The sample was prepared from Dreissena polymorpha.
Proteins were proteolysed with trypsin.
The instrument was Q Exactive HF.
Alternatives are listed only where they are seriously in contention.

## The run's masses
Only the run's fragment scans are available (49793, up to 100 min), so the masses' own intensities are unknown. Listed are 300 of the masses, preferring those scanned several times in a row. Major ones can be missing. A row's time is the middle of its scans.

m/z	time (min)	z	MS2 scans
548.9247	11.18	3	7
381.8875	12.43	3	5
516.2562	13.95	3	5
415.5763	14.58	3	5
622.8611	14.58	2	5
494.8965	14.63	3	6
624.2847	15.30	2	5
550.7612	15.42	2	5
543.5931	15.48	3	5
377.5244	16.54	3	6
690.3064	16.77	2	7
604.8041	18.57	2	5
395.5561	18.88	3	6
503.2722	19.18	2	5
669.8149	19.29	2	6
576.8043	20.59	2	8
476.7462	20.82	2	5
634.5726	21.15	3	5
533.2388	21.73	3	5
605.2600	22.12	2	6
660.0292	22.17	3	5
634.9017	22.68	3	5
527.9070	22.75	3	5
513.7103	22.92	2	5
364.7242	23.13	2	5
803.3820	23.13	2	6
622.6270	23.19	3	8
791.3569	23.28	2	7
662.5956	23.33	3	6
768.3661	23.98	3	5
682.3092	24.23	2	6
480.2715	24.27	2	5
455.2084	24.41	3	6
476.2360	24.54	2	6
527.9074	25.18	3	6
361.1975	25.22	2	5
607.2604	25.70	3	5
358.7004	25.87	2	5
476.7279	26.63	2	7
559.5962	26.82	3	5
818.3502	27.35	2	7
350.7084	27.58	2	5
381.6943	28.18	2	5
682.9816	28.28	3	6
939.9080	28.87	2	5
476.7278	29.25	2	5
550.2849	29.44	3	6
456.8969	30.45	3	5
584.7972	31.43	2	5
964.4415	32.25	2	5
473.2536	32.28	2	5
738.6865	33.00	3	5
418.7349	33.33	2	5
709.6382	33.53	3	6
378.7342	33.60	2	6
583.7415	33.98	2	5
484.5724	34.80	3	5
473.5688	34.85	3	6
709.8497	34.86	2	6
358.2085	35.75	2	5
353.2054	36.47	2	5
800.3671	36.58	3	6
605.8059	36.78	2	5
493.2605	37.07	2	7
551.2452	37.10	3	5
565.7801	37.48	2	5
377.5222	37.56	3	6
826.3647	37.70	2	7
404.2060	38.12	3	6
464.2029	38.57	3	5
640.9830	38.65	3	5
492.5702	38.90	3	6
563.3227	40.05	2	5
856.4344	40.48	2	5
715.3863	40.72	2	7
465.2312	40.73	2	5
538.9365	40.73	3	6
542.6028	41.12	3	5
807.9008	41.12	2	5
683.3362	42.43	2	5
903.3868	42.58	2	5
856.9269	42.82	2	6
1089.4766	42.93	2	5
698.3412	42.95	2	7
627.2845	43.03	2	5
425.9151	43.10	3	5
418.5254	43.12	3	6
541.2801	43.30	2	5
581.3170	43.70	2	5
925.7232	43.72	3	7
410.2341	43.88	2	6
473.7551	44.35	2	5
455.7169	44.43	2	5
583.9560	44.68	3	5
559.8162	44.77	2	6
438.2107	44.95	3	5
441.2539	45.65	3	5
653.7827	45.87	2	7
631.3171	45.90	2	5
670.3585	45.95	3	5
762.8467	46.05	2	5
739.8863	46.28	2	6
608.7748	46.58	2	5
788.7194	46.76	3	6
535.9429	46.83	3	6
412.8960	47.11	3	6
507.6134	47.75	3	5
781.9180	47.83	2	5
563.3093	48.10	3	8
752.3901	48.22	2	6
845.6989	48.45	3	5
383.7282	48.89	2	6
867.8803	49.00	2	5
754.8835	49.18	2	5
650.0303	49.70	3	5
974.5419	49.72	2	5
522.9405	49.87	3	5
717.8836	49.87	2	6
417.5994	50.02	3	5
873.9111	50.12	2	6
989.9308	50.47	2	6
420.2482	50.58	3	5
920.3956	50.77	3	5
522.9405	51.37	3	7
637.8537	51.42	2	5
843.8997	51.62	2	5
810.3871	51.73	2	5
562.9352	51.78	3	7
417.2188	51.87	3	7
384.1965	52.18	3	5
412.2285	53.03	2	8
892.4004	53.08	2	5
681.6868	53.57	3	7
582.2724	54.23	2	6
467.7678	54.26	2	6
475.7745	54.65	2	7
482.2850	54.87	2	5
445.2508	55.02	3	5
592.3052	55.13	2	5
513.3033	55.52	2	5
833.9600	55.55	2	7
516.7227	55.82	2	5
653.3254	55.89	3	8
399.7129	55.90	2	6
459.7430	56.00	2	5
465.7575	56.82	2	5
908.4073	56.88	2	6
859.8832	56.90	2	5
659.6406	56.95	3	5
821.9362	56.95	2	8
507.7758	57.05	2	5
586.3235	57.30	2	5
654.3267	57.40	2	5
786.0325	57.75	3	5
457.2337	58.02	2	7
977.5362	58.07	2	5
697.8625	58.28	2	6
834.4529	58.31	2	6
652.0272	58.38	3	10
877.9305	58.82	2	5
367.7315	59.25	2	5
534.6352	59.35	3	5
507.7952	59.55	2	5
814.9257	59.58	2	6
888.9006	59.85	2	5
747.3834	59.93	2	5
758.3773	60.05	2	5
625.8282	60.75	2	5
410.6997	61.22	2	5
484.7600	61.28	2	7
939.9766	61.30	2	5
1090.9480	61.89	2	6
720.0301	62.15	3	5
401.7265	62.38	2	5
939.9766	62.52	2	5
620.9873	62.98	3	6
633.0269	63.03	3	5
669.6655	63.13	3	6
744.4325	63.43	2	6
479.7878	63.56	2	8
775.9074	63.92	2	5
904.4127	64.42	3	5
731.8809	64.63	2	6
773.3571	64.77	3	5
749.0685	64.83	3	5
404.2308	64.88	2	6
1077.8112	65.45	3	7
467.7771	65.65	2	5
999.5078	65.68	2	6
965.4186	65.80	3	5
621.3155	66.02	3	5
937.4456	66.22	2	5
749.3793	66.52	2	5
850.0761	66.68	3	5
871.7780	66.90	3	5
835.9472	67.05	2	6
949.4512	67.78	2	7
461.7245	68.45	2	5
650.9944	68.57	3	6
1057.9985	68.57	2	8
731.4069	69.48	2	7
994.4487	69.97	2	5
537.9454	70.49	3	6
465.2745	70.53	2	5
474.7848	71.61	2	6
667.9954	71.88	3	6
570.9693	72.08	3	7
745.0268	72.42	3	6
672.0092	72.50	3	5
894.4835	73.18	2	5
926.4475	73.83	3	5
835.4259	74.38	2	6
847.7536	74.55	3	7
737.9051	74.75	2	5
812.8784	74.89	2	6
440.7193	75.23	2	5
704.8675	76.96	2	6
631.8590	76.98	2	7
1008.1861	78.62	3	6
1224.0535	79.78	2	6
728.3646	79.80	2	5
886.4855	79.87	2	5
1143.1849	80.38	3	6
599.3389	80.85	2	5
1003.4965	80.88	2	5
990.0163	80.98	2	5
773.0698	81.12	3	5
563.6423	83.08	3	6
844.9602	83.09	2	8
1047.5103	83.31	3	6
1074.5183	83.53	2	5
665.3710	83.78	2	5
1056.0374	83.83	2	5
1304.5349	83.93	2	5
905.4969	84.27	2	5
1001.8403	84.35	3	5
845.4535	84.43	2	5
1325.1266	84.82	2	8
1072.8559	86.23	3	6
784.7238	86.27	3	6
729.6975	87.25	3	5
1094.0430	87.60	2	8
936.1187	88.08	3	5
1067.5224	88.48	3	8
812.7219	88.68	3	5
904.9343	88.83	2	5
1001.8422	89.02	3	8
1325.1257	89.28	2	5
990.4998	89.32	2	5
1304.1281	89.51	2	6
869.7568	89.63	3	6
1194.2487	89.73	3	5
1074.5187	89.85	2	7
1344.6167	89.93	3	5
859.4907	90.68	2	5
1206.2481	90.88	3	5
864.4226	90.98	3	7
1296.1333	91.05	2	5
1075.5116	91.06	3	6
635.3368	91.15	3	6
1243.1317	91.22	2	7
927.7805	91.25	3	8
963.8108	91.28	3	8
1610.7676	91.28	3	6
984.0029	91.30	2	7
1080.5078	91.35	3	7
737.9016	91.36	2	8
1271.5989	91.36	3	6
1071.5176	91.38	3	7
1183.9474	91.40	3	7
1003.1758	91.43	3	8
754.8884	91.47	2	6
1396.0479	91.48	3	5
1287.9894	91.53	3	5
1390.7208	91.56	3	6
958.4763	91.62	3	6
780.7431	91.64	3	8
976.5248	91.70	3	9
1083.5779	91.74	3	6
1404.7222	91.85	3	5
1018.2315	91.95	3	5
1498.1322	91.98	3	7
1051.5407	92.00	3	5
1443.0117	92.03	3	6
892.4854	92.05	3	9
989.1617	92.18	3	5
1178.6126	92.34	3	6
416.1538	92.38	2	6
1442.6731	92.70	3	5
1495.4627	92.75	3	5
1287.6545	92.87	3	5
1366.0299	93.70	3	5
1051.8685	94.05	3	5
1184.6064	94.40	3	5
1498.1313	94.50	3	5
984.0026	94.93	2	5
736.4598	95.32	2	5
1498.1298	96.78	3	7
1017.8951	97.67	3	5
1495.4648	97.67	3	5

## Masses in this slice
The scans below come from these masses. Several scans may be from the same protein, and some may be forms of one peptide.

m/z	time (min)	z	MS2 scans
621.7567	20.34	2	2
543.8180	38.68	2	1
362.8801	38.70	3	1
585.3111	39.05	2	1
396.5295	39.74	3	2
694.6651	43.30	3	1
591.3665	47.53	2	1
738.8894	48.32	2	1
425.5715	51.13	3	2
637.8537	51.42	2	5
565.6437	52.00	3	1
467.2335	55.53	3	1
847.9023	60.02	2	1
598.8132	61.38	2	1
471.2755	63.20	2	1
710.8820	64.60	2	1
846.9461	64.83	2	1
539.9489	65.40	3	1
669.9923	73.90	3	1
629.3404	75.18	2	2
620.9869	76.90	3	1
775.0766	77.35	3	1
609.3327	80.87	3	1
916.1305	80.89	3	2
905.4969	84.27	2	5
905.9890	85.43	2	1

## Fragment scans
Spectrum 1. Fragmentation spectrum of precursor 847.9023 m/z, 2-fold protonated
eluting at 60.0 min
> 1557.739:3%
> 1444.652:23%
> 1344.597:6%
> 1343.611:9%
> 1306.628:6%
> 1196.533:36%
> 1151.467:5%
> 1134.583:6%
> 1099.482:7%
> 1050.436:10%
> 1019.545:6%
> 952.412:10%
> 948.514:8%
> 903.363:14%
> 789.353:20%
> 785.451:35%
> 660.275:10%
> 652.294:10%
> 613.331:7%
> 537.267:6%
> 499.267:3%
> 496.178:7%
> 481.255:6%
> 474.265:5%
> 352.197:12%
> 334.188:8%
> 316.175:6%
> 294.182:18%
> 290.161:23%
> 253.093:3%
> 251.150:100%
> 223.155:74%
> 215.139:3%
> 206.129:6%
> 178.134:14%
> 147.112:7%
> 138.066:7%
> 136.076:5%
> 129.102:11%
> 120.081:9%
Best hit: HLTFPFYHDQDFK
Confidence: more likely than not, 75%
Fragment annotation: y1 = 147.11, y2 = 294.18, y4 = 537.27, y5 = 652.29, y6 = 789.35, y7 = 952.41, y8 = 1099.48, y9 = 1196.53, y10 = 1343.61, y11 = 1444.65, y12 = 1557.74, b2 = 251.15, b3 = 352.20, b4 = 499.27, y1-H2O = 129.10, b3-H2O = 334.19, b4-H2O = 481.26, a2 = 223.16, internal LT = 215.14, internal HD = 253.09, internal HDQD = 496.18, internal PFYHD = 660.28, imm F = 120.08, imm Y = 136.08

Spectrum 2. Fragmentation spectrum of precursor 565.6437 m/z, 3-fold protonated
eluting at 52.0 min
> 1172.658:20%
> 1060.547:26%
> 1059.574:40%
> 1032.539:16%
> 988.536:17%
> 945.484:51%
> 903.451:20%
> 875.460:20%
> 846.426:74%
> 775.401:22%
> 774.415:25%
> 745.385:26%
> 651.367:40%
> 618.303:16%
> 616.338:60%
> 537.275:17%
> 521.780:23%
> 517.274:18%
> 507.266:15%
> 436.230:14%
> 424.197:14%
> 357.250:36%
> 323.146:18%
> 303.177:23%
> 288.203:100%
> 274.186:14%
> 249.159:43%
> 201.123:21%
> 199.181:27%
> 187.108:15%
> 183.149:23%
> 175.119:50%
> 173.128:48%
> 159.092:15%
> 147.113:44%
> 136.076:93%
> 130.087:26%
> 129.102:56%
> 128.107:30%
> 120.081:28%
Best hit: VTGGAHLALTGTNVDLR
Confidence: almost certain, 99%
Fragment annotation: y1 = 175.12, y2 = 288.20, y5 = 616.34, y7 = 774.42, y8 = 875.46, y9 = 988.54, y10 = 1059.57, y11 = 1172.66, b2 = 201.12, y10-NH3^2+ = 521.78, a2 = 173.13, internal GGAH = 323.15

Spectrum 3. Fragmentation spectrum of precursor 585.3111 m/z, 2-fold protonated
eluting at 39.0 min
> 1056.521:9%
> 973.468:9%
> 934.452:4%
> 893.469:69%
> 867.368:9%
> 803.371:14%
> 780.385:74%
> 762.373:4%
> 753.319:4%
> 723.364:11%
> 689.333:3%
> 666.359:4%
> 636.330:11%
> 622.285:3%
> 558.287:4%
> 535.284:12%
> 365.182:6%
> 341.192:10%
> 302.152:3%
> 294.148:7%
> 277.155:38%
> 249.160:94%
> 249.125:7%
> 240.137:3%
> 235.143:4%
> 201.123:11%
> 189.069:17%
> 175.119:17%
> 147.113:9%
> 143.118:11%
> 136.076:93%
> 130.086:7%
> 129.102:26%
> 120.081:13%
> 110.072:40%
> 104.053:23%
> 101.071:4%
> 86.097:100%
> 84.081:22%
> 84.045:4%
Best hit: LYLGSTGTTTR
Confidence: almost certain, 99%
Fragment annotation: y1 = 175.12, y5 = 535.28, y6 = 636.33, y7 = 723.36, y8 = 780.39, y9 = 893.47, b2 = 277.16, y8-H2O = 762.37, a2 = 249.16, imm L/I = 86.10, imm Y = 136.08

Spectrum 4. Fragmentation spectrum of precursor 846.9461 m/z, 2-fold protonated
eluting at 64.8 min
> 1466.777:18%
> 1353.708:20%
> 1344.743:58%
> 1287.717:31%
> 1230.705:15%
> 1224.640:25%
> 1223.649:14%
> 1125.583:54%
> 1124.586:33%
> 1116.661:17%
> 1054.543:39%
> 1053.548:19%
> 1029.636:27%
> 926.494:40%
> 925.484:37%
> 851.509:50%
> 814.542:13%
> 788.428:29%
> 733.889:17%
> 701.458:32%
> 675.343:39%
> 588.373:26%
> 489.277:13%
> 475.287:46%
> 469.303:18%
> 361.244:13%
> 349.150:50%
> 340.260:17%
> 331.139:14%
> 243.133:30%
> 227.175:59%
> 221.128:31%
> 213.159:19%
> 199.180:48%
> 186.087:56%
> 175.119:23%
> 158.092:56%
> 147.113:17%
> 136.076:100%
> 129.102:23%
Best hit: NAYGGGGSGGTILINTLK
Confidence: almost certain, 99%
Fragment annotation: y1 = 147.11, y3 = 361.24, y4 = 475.29, y5 = 588.37, y6 = 701.46, y7 = 814.54, y10 = 1029.64, y11 = 1116.66, y13 = 1230.71, y14 = 1287.72, y15 = 1344.74, b2 = 186.09, b3 = 349.15, y1-H2O = 129.10, b3-H2O = 331.14, a2 = 158.09, imm Y = 136.08
Likely interfering peptide: LILEVAQHLGENTVR (2+, m/z 846.48): y1 = 175.12, b2 = 227.18, b3 = 340.26, b4 = 469.30, y4 = 489.28, y6 = 675.34, y7 = 788.43, y8 = 925.48, y9 = 1053.55, y10 = 1124.59, y11 = 1223.65

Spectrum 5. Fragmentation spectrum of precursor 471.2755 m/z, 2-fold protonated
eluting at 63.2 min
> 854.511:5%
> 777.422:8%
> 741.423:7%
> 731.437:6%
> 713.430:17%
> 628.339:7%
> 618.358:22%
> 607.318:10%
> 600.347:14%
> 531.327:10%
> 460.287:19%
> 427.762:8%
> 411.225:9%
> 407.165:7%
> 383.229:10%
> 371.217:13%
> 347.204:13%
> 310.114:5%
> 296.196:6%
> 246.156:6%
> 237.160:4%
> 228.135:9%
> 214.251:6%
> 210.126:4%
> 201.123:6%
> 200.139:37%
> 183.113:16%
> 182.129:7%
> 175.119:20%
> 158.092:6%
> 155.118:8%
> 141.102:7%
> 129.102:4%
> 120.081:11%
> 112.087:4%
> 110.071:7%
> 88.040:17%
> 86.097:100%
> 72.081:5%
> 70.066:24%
Best hit: N(-17.03)IISALTAR
Confidence: more likely than not, 75%
Fragment annotation: y1 = 175.12, y2 = 246.16, y3 = 347.20, y4 = 460.29, y5 = 531.33, y6 = 618.36, y7 = 731.44, b4 = 411.23, y1-NH3 = 158.09, y6-H2O = 600.35, y7-H2O = 713.43, a2 = 183.11, a3 = 296.20, a4 = 383.23, internal IS = 201.12, imm L/I = 86.10, imm R-NH3 = 112.09

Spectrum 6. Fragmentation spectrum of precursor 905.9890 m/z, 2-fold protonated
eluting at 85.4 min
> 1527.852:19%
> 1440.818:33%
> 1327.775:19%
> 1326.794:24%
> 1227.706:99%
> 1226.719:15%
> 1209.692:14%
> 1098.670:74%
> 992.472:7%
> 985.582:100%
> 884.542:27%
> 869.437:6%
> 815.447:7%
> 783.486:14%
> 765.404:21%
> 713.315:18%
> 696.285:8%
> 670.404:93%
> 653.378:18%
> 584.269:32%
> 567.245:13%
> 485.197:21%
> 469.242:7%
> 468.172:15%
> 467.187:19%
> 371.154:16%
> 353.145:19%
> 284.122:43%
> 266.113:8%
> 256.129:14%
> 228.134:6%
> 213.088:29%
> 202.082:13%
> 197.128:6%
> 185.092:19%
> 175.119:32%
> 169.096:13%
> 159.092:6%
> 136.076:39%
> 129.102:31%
Best hit: DPASNVQ(+0.98)ITTIPWIVR
Confidence: almost certain, 99%
Fragment annotation: y1 = 175.12, y5 = 670.40, y6 = 783.49, y7 = 884.54, y8 = 985.58, y9 = 1098.67, y10 = 1227.71, y11 = 1326.79, y12 = 1440.82, y13 = 1527.85, b2 = 213.09, b3 = 284.12, b4 = 371.15, b5 = 485.20, b6 = 584.27, b7 = 713.32, y5-NH3 = 653.38, y10-H2O = 1209.69, b3-H2O = 266.11, b4-H2O = 353.15, b5-H2O = 467.19, b5-NH3 = 468.17, b6-NH3 = 567.25, b7-NH3 = 696.29, a2 = 185.09, a3 = 256.13, internal PA = 169.10, internal SN = 202.08, internal PASNV = 469.24, imm W = 159.09

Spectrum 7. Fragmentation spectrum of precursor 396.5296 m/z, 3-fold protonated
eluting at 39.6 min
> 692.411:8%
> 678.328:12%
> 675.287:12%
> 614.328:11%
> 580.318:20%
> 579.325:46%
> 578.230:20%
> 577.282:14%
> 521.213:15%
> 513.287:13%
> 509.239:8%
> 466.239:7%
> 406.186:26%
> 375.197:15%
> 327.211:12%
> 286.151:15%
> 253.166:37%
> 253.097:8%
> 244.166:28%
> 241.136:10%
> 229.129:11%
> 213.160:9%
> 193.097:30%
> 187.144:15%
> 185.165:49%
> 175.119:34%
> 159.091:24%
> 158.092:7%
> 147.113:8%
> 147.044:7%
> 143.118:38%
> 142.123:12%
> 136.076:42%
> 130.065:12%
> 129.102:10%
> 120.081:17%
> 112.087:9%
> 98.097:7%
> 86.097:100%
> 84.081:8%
Best hit: GLRWPGDC(+57.02)AR
Confidence: almost certain, 99%
Fragment annotation: y1 = 175.12, y3 = 406.19, y4 = 521.21, y5 = 578.23, y6 = 675.29, y8^2+ = 509.24, b3 = 327.21, b4 = 513.29, y1-NH3 = 158.09, y2-NH3 = 229.13, a2 = 143.12, imm L/I = 86.10, imm R-NH3 = 112.09, imm W = 159.09

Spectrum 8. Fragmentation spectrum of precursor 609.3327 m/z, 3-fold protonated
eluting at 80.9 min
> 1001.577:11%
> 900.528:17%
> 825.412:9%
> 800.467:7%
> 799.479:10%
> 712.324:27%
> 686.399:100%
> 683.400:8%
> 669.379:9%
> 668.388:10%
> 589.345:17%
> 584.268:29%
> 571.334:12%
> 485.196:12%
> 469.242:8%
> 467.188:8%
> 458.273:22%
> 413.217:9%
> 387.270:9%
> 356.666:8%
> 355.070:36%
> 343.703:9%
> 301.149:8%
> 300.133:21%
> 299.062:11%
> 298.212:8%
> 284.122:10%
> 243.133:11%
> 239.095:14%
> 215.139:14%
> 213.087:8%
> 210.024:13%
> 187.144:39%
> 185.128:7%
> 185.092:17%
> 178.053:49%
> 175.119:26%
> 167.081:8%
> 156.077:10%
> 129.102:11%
Compared with scan 6, this peptide measures about 15.01 Da heavier. Shared peaks include scan 6's b2, b3, b5, b6 and y1.
Best hit: DPASNVQITTIPW(+15.99)IVR
Confidence: more likely than not, 75%
Fragment annotation: y1 = 175.12, y3 = 387.27, y4 = 589.35, y5 = 686.40, y5^2+ = 343.70, y6 = 799.48, y7 = 900.53, y8 = 1001.58, b2 = 213.09, b3 = 284.12, b5 = 485.20, b6 = 584.27, b7 = 712.32, b8 = 825.41, y4-H2O = 571.33, y5-NH3 = 669.38, b5-H2O = 467.19, a2 = 185.09, internal IT-CO = 187.14, internal IT = 215.14, internal PW(+15.99) = 300.13, internal SNV = 301.15, internal IPW(+15.99) = 413.22, internal PASNV = 469.24

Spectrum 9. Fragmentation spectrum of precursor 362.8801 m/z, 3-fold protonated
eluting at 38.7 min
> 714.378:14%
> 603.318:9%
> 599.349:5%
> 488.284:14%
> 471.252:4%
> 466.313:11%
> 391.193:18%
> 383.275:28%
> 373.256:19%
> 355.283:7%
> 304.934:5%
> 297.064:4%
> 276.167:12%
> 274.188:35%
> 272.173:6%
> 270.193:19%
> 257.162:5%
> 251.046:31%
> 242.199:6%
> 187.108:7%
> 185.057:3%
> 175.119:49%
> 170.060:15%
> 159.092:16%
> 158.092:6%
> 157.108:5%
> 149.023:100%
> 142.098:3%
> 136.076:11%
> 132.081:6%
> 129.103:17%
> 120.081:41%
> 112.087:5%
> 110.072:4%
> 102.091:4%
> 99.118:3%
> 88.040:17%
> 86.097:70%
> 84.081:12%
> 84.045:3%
Best hit: RLLTDDVVR
Confidence: almost certain, 99%
Fragment annotation: y1 = 175.12, y2 = 274.19, y3 = 373.26, y4 = 488.28, b2 = 270.19, b3 = 383.28, b5 = 599.35, b6 = 714.38, y1-H2O = 157.11, y1-NH3 = 158.09, y2-NH3 = 257.16, y4-NH3 = 471.25, b4-H2O = 466.31, a2 = 242.20, a3 = 355.28, imm L/I = 86.10, imm D = 88.04, imm R-NH3 = 112.09

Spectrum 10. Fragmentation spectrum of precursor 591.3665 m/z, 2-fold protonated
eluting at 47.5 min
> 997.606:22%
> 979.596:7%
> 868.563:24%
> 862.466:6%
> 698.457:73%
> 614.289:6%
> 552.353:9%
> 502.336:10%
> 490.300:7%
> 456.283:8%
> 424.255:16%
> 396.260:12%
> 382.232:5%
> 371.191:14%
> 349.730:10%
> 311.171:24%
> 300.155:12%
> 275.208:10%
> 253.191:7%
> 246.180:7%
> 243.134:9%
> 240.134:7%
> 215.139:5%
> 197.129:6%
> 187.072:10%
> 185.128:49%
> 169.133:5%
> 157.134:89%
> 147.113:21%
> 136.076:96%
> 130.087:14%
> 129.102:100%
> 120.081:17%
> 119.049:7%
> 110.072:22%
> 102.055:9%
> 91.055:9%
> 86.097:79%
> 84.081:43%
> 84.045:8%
Best hit: unassigned

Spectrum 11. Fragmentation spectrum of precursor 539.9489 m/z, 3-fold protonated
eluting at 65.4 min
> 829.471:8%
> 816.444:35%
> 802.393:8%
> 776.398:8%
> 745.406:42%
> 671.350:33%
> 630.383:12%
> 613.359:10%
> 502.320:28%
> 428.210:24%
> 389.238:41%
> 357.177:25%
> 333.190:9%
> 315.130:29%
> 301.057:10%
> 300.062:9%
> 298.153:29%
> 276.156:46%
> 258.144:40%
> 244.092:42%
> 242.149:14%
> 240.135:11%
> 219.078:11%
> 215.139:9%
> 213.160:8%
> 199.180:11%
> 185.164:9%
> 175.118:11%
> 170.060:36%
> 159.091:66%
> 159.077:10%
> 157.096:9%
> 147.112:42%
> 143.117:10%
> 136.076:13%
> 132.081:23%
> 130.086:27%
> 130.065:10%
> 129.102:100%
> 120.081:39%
Best hit: WKAGLDMADQIIEK
Confidence: almost certain, 99%
Fragment annotation: y1 = 147.11, y2 = 276.16, y3 = 389.24, y4 = 502.32, y5 = 630.38, y6 = 745.41, y7 = 816.44, b6 = 671.35, b7 = 802.39, y1-H2O = 129.10, y1-NH3 = 130.09, y2-H2O = 258.14, y5-NH3 = 613.36, b2-NH3 = 298.15, b8-H2O^2+ = 428.21, internal QI = 242.15, internal DQ = 244.09, internal ADQ = 315.13, internal DQI = 357.18, imm W = 159.09

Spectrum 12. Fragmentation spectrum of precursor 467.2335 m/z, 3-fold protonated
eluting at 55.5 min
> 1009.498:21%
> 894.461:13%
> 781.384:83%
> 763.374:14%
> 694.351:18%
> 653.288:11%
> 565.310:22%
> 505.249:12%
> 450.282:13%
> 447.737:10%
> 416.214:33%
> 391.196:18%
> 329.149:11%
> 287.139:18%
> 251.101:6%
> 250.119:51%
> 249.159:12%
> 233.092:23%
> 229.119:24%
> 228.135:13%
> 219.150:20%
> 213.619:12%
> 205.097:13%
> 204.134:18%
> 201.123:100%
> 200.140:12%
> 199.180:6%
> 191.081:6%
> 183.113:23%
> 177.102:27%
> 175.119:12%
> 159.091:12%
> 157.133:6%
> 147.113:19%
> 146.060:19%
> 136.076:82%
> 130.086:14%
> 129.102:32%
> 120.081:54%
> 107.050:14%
Best hit: NYLDISEDRFK
Confidence: almost certain, 98%
Fragment annotation: y1 = 147.11, y3 = 450.28, y4 = 565.31, y5 = 694.35, y6 = 781.38, y7 = 894.46, y7^2+ = 447.74, y8 = 1009.50, y8^2+ = 505.25, b3 = 391.20, y1-H2O = 129.10, y1-NH3 = 130.09, y6-H2O = 763.37, a2 = 250.12, internal IS-H2O = 183.11, internal IS = 201.12, internal LD = 229.12, imm F = 120.08, imm Y = 136.08

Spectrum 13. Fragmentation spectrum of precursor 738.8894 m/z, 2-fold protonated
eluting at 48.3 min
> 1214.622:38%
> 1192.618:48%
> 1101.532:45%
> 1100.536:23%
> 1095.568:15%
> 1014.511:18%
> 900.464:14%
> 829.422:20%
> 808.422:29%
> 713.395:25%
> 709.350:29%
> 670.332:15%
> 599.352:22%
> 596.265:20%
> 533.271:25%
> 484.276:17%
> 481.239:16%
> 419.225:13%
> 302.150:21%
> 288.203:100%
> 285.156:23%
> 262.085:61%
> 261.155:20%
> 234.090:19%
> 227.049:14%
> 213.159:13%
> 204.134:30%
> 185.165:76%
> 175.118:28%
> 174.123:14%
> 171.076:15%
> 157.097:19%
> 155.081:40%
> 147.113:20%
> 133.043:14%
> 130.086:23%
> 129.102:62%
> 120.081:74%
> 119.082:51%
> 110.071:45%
Best hit: VGQPSTVVIDNYGK
Confidence: almost certain, 99%
Fragment annotation: y1 = 147.11, y2 = 204.13, y4 = 481.24, y5 = 596.27, y6 = 709.35, y7 = 808.42, y10 = 1095.57, y11 = 1192.62, b2 = 157.10, b3 = 285.16, y1-NH3 = 130.09, a2 = 129.10, internal PSTVV = 484.28

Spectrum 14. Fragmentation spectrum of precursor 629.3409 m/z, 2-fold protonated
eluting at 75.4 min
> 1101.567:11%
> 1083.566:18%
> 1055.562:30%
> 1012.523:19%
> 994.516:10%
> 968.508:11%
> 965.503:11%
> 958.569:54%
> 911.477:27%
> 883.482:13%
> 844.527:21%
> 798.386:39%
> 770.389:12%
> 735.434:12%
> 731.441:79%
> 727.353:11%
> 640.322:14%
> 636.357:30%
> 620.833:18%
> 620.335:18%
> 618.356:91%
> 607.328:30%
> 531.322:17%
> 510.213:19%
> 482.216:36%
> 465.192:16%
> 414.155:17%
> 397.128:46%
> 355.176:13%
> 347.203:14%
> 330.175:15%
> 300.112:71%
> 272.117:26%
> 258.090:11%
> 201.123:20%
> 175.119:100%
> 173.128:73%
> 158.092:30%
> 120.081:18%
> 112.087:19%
Best hit: C(+39.99)RNIISALTAR
Confidence: more likely than not, 75%
Fragment annotation: y1 = 175.12, y3 = 347.20, y5 = 531.32, y6 = 618.36, y7 = 731.44, y8 = 844.53, y9 = 958.57, b2 = 300.11, b3 = 414.16, b5 = 640.32, b6 = 727.35, b7 = 798.39, b8 = 911.48, b9 = 1012.52, b10 = 1083.57, y1-NH3 = 158.09, y3-NH3 = 330.18, b3-NH3 = 397.13, b4-NH3 = 510.21, b6-H2O^2+ = 355.18, b9-H2O = 994.52, a2 = 272.12, a8 = 883.48, a10 = 1055.56, precursor-H2O^2+ = 620.34, internal IS-CO = 173.13, internal IS = 201.12, imm R-NH3 = 112.09, precursor-H2O^2+ isotope = 620.83

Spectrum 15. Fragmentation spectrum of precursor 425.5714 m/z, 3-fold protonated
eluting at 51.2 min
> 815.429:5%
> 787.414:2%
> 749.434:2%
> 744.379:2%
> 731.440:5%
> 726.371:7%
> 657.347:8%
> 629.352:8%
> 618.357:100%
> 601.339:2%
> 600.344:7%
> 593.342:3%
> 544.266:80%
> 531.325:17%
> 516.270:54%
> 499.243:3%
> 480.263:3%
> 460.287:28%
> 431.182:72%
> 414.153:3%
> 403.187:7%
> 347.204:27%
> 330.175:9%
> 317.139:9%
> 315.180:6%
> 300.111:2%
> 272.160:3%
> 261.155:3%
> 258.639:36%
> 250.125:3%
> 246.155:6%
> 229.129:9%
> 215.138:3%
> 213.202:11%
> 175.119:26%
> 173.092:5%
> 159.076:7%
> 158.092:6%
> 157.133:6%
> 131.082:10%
Best hit: C(+57.02)RNIISALTAR
Confidence: almost certain, 99%
Fragment annotation: y1 = 175.12, y2 = 246.16, y3 = 347.20, y4 = 460.29, y5 = 531.33, y6 = 618.36, y7 = 731.44, b2 = 317.14, b3 = 431.18, b4 = 544.27, b5 = 657.35, b6 = 744.38, y1-NH3 = 158.09, y2-NH3 = 229.13, y3-NH3 = 330.18, y6-H2O = 600.34, b2-NH3 = 300.11, b3-NH3 = 414.15, b6-H2O = 726.37, a3 = 403.19, a4 = 516.27, a5 = 629.35, internal SA-CO = 131.08, internal SA = 159.08, internal TA = 173.09, internal LT = 215.14, internal ISA = 272.16

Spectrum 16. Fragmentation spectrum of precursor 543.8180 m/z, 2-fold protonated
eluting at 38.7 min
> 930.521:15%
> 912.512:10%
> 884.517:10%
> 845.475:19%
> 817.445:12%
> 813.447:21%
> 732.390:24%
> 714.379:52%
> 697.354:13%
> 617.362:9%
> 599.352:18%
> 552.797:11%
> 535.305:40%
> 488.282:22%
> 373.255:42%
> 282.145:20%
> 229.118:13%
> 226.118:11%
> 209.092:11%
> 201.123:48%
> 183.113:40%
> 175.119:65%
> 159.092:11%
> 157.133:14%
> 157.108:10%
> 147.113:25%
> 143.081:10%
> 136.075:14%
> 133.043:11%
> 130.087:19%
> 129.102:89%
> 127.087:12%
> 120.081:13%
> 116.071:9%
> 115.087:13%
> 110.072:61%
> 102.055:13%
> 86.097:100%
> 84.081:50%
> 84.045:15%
The same neutral mass as scan 9, at another charge and at about the same time. The peaks in common include scan 9's b5, b6, y1, y3 and y4.
Best hit: RLLTDDVVR
Confidence: almost certain, 99%
Fragment annotation: y1 = 175.12, y3 = 373.26, y4 = 488.28, y7 = 817.45, y8 = 930.52, b5 = 599.35, b6 = 714.38, b7 = 813.45, b8 = 912.51, y1-H2O = 157.11, b6-NH3 = 697.35, a8 = 884.52, precursor-NH3^2+ = 535.31, imm L/I = 86.10

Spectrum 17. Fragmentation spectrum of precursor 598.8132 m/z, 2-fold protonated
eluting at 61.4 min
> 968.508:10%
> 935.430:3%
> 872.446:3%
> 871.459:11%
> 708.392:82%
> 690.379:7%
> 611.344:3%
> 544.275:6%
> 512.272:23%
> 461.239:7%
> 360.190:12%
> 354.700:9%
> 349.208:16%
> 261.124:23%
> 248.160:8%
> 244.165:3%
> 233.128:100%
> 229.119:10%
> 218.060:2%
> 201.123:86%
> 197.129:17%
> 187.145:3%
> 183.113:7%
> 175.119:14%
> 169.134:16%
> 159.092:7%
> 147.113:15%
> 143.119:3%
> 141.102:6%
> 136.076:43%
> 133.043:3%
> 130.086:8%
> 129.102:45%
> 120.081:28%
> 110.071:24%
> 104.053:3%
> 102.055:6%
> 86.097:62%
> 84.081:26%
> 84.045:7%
Best hit: DLPYPVYTTK
Confidence: almost certain, 99%
Fragment annotation: y1 = 147.11, y2 = 248.16, y3 = 349.21, y4 = 512.27, y5 = 611.34, y6 = 708.39, y6^2+ = 354.70, y7 = 871.46, y8 = 968.51, b2 = 229.12, y1-H2O = 129.10, y1-NH3 = 130.09, y6-H2O = 690.38, a2 = 201.12, internal PV-CO = 169.13, internal PV = 197.13, internal PY-CO = 233.13, internal PY = 261.12, internal YPV = 360.19, internal PVYT = 461.24, imm K-NH3 = 84.08, imm L/I = 86.10, imm Y = 136.08

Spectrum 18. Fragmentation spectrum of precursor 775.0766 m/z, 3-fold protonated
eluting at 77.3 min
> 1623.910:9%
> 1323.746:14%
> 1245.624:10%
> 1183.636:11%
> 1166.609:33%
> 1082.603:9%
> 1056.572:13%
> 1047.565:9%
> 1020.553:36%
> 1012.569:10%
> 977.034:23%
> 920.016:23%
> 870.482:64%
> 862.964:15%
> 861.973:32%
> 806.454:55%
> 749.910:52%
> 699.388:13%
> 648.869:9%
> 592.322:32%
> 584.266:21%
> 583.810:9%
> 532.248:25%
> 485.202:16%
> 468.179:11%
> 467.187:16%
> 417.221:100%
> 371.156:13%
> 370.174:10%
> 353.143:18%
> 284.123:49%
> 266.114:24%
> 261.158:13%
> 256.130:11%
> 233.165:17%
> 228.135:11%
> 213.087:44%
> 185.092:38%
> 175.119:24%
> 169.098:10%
Relative to scan 6, the neutral mass is about 512.24 Da heavier. The peaks in common include scan 6's b2, b3, b4, b5, b6 and y1.
Best hit: DPASNVQITTIPWIVRN(+0.98)NQR
Confidence: more likely than not, 80%
Runners-up: DPASNVQITTIPWIVRNNQ(+0.98)R, less likely, 10%; DPASNVQITTIPWIVRNN(+0.98)QR, less likely, 5%
Positional isomers that this scan does not fully resolve.
Fragment annotation (top candidate): y1 = 175.12, y3 = 417.22, y4 = 532.25, y9 = 1183.64, y9^2+ = 592.32, y10^2+ = 648.87, y11^2+ = 699.39, y12^2+ = 749.91, y13^2+ = 806.45, y14^2+ = 870.48, y15^2+ = 920.02, y16^2+ = 977.03, y17^2+ = 1020.55, b2 = 213.09, b3 = 284.12, b4 = 371.16, b5 = 485.20, b6 = 584.27, y9-NH3 = 1166.61, y9-NH3^2+ = 583.81, y14-NH3^2+ = 861.97, y18-NH3^2+ = 1047.57, b3-H2O = 266.11, b4-H2O = 353.14, b5-H2O = 467.19, b5-NH3 = 468.18, a2 = 185.09, a3 = 256.13, internal PA = 169.10, internal VQ = 228.14, internal PASN = 370.17

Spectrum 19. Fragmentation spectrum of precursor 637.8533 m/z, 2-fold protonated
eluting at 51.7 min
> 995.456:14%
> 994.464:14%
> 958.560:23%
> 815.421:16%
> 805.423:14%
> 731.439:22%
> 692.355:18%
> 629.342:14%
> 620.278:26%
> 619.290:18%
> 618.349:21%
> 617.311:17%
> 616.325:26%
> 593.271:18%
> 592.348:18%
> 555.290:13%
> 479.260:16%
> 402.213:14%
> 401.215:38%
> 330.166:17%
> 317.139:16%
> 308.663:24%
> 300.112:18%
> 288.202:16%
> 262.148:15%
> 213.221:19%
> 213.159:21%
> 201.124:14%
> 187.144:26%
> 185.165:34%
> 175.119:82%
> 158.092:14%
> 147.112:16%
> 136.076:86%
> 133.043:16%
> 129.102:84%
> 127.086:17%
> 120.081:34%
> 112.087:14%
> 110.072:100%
Same neutral mass as scan 15, at another charge. Shared peaks include that scan's b2, y1, y6 and y7.
Best hit: C(+57.02)RNIISALTAR
Confidence: almost certain, 99%
Fragment annotation: y1 = 175.12, y6 = 618.35, y7 = 731.44, y9 = 958.56, b2 = 317.14, b7 = 815.42, y1-NH3 = 158.09, b2-NH3 = 300.11, a1 = 133.04, precursor-NH3^2+ = 629.34, imm R-NH3 = 112.09

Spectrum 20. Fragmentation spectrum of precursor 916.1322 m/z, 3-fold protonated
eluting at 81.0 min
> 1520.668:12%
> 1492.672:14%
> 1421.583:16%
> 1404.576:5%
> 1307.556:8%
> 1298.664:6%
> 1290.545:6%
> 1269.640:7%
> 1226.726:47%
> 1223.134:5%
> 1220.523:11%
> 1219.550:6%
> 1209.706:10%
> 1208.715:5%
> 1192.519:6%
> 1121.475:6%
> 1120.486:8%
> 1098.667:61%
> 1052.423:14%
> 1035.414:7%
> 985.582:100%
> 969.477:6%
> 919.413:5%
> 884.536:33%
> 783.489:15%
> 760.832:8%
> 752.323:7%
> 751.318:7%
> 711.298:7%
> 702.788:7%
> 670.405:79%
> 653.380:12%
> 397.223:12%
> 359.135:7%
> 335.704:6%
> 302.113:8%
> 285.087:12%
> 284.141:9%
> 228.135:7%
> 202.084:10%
Against scan 6, the neutral mass is about 935.41 Da heavier. Shared peaks include scan 6's y5, y6, y7, y8 and y9.
Best hit: WN(+0.98)GYC(+57.02)VRDPASNVQITTIPWIVR
Confidence: highly likely, 95%
Fragment annotation: y5 = 670.41, y5^2+ = 335.70, y6 = 783.49, y7 = 884.54, y8 = 985.58, y9 = 1098.67, y10 = 1226.73, y21^2+ = 1223.13, b2 = 302.11, b3 = 359.14, b8 = 1052.42, b10 = 1220.52, b11 = 1307.56, b12 = 1421.58, b12^2+ = 711.30, b13 = 1520.67, b13^2+ = 760.83, y5-NH3 = 653.38, y10-H2O = 1208.72, y10-NH3 = 1209.71, b2-NH3 = 285.09, b12-NH3 = 1404.58, b12-NH3^2+ = 702.79, b13-NH3^2+ = 752.32, a10 = 1192.52, a13 = 1492.67, internal SN = 202.08, internal VQ = 228.14, internal PW = 284.14, internal IPW = 397.22

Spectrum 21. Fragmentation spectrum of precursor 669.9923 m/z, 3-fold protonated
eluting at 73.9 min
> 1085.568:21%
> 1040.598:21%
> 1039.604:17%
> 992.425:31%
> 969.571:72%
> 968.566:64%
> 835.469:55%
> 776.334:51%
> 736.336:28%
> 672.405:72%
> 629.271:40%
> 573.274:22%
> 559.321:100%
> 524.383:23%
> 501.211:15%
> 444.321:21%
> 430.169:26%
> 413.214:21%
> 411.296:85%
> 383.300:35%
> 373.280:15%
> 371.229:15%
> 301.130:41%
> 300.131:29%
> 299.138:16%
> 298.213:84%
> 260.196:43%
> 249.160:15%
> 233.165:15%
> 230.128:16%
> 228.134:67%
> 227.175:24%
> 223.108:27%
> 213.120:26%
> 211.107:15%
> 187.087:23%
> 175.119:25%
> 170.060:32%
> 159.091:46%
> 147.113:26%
Best hit: YHEAQFFSYYLGNQLK
Confidence: almost certain, 99%
Fragment annotation: y1 = 147.11, y2 = 260.20, y5 = 559.32, y6 = 672.41, y7 = 835.47, y9 = 1085.57, b2 = 301.13, b3 = 430.17, b4 = 501.21, b5 = 629.27, b6 = 776.33, y3-NH3 = 371.23, b8-H2O = 992.43, internal GNQ = 300.13, internal LGNQ = 413.21

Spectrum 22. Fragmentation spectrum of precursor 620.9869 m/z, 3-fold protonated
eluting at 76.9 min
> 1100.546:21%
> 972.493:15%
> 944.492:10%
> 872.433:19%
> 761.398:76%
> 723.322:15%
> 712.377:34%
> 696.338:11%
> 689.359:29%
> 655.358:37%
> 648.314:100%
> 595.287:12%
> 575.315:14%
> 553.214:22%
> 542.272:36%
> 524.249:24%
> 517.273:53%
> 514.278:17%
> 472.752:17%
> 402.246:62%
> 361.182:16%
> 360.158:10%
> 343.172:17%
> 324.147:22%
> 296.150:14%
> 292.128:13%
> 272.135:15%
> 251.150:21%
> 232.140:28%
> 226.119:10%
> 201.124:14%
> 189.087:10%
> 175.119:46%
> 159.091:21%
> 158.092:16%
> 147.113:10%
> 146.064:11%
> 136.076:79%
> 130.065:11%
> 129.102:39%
Best hit: SGFIHIGPYQIMDLNR
Confidence: almost certain, 99%
Fragment annotation: y1 = 175.12, y3 = 402.25, y4 = 517.27, y5 = 648.31, y6 = 761.40, b3 = 292.13, b5 = 542.27, b6 = 655.36, b7 = 712.38, b9 = 972.49, b10 = 1100.55, y1-NH3 = 158.09, y2-NH3 = 272.14, y7-NH3 = 872.43, y10-NH3^2+ = 595.29, a5 = 514.28, internal IH = 251.15, internal IMD = 360.16, imm Y = 136.08

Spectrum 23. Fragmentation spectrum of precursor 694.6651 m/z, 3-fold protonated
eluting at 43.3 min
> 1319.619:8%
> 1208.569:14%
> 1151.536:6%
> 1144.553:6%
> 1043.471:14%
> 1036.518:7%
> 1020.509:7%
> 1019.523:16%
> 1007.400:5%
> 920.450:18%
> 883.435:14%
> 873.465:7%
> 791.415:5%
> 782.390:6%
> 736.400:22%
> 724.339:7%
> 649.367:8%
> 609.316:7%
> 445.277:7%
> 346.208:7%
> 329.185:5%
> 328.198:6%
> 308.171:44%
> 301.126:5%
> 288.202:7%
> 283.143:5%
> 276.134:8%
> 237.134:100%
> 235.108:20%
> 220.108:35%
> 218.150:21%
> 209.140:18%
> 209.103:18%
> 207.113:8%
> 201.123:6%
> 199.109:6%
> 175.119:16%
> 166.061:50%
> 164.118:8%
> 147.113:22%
Best hit: VHAYFQQGDYHSGFVQAK
Confidence: almost certain, 99%
Fragment annotation: y1 = 147.11, y2 = 218.15, y3 = 346.21, y4 = 445.28, y6 = 649.37, y7 = 736.40, y8 = 873.47, y9 = 1036.52, y10 = 1151.54, y11 = 1208.57, b2 = 237.13, b3 = 308.17, y2-NH3 = 201.12, y3-H2O = 328.20, y3-NH3 = 329.19, y13-NH3^2+ = 724.34, a2 = 209.14, internal AY-CO = 207.11, internal HA = 209.10, internal AY = 235.11, internal FQ = 276.13

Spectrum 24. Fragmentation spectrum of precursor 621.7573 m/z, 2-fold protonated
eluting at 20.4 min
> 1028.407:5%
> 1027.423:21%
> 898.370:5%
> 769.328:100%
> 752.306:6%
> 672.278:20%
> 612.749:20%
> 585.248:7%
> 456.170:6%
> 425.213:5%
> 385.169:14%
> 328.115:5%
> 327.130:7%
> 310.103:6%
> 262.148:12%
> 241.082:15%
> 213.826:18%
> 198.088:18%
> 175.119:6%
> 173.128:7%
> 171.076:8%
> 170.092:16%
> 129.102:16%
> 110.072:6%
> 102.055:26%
Best hit: QSEEPSC(+57.02)YSR
Confidence: almost certain, 99%
Fragment annotation: y1 = 175.12, y2 = 262.15, y3 = 425.21, y4 = 585.25, y5 = 672.28, y6 = 769.33, y6^2+ = 385.17, y7 = 898.37, y8 = 1027.42, y6-NH3 = 752.31, b2-H2O = 198.09, b3-H2O = 327.13, b3-NH3 = 328.12, b4-H2O = 456.17, precursor-H2O^2+ = 612.75, imm E = 102.06

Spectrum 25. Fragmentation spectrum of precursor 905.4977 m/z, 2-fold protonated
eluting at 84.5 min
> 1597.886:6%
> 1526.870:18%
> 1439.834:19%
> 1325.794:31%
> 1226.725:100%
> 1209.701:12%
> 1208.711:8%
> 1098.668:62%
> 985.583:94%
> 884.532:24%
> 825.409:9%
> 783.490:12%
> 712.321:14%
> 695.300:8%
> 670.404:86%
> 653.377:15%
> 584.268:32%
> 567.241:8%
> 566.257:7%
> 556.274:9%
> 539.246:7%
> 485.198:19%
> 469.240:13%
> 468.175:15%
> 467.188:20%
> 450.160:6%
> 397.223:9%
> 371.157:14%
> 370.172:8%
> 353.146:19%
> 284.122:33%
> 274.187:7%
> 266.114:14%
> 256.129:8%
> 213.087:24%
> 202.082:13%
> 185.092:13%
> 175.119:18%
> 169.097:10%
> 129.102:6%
Relative to scan 6, the neutral mass is about 0.98 Da lighter. Shared peaks include that scan's b5, b6, y1, y5, y6, y7, y8 and y9. Shifted by that mass: scan 6's b7 to 712.32, y10 to 1226.73, y11 to 1325.79, y12 to 1439.83, y13 to 1526.87.
Best hit: DPASNVQITTIPWIVR
Confidence: almost certain, 99%
Fragment annotation: y1 = 175.12, y2 = 274.19, y5 = 670.40, y6 = 783.49, y7 = 884.53, y8 = 985.58, y9 = 1098.67, y10 = 1226.73, y11 = 1325.79, y12 = 1439.83, y13 = 1526.87, b2 = 213.09, b3 = 284.12, b4 = 371.16, b5 = 485.20, b6 = 584.27, b7 = 712.32, b8 = 825.41, y5-NH3 = 653.38, y10-H2O = 1208.71, y10-NH3 = 1209.70, b3-H2O = 266.11, b4-H2O = 353.15, b5-H2O = 467.19, b5-NH3 = 468.18, b6-H2O = 566.26, b6-NH3 = 567.24, b7-NH3 = 695.30, a2 = 185.09, a3 = 256.13, a6 = 556.27, internal PA = 169.10, internal SN = 202.08, internal PASN = 370.17, internal IPW = 397.22, internal PASNV = 469.24

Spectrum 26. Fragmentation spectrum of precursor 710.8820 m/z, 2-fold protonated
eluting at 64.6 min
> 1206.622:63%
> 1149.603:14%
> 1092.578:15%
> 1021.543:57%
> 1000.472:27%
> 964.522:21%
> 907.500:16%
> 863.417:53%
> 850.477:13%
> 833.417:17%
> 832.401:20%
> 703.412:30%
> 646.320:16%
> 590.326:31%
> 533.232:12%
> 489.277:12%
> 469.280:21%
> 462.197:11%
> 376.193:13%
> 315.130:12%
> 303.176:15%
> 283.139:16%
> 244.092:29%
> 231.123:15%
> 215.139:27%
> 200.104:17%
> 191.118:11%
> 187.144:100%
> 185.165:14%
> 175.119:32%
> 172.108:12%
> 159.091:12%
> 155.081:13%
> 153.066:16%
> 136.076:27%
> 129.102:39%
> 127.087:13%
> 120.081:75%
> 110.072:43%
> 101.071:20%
Best hit: TLGGAGGGFLTINSR
Confidence: almost certain, 99%
Fragment annotation: y1 = 175.12, y3 = 376.19, y4 = 489.28, y5 = 590.33, y6 = 703.41, y7 = 850.48, y8 = 907.50, y9 = 964.52, y10 = 1021.54, y11 = 1092.58, y12 = 1149.60, y13 = 1206.62, b2 = 215.14, a2 = 187.14, imm F = 120.08

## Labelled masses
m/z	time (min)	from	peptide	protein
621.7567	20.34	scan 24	QSEEPSC(+57.02)YSR	C1q domain-containing protein (A0A9D4LDH3)
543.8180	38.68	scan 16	RLLTDDVVR	Uncharacterized protein (A0A9D4I114)
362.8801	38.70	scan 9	RLLTDDVVR	Uncharacterized protein (A0A9D4I114)
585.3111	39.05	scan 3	LYLGSTGTTTR	F5/8 type C domain-containing protein (A0A9D4MPW6)
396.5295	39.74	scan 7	GLRWPGDC(+57.02)AR	Uncharacterized protein (A0A9D4RQ01)
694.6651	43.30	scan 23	VHAYFQQGDYHSGFVQAK	F5/8 type C domain-containing protein (A0A9D4MPW6)
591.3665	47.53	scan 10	no label	-
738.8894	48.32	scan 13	VGQPSTVVIDNYGK	F5/8 type C domain-containing protein (A0A9D4MPW6)
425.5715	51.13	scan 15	C(+57.02)RNIISALTAR	Uncharacterized protein (A0A9D4RQ01)
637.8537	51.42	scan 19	C(+57.02)RNIISALTAR	Uncharacterized protein (A0A9D4RQ01)
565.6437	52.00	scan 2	VTGGAHLALTGTNVDLR	F5/8 type C domain-containing protein (A0A9D4MPW6)
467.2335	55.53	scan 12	NYLDISEDRFK	F5/8 type C domain-containing protein (A0A9D4MPW6)
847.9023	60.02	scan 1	HLTFPFYHDQDFK (uncertain)	-
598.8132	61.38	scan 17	DLPYPVYTTK	F5/8 type C domain-containing protein (A0A9D4MPW6)
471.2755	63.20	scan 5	N(-17.03)IISALTAR (uncertain)	Uncharacterized protein (A0A9D4RQ01), if the peptide is right
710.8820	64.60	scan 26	TLGGAGGGFLTINSR	F5/8 type C domain-containing protein (A0A9D4MPW6)
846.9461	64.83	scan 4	NAYGGGGSGGTILINTLK	F5/8 type C domain-containing protein (A0A9D4MPW6)
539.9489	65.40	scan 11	WKAGLDMADQIIEK	Uncharacterized protein (A0A9D4JXJ5)
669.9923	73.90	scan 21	YHEAQFFSYYLGNQLK	Uncharacterized protein (A0A9D4I114)
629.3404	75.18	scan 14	C(+39.99)RNIISALTAR (uncertain)	Uncharacterized protein (A0A9D4RQ01), if the peptide is right
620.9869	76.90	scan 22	SGFIHIGPYQIMDLNR	F5/8 type C domain-containing protein (A0A9D4MPW6)
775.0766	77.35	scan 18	DPASNVQITTIPWIVRN(+0.98)NQR (site uncertain)	Uncharacterized protein (A0A9D4RQ01)
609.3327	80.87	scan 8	DPASNVQITTIPW(+15.99)IVR (uncertain)	Uncharacterized protein (A0A9D4RQ01), if the peptide is right
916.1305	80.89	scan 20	WN(+0.98)GYC(+57.02)VRDPASNVQITTIPWIVR	Uncharacterized protein (A0A9D4RQ01)
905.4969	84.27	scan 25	DPASNVQITTIPWIVR	Uncharacterized protein (A0A9D4RQ01)
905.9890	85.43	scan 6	DPASNVQ(+0.98)ITTIPWIVR	Uncharacterized protein (A0A9D4RQ01)

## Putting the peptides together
- Scans 2, 3, 4, 12, 13, 17, 22, 23 and 26: 9 peptides of F5/8 type C domain-containing protein (DPMN_003957, A0A9D4MPW6). These scans cover residues 249-258, 311-324, 1146-1163, 1658-1674, 1748-1758, 3230-3247, 3338-3348, 3403-3418 and 4221-4235 of its 4935 residues.
- Scans 6, 7, 15, 18, 19, 20 and 25: 5 peptides of Uncharacterized protein (DPMN_037637, A0A9D4RQ01). These scans cover residues 40-49 and 67-104 of its 129 residues. Scans 5, 8 and 14 may belong here too.
- Scans 9, 16 and 21: 2 peptides of Uncharacterized protein (DPMN_045065, A0A9D4I114). These scans cover residues 121-136 and 169-177 of its 223 residues.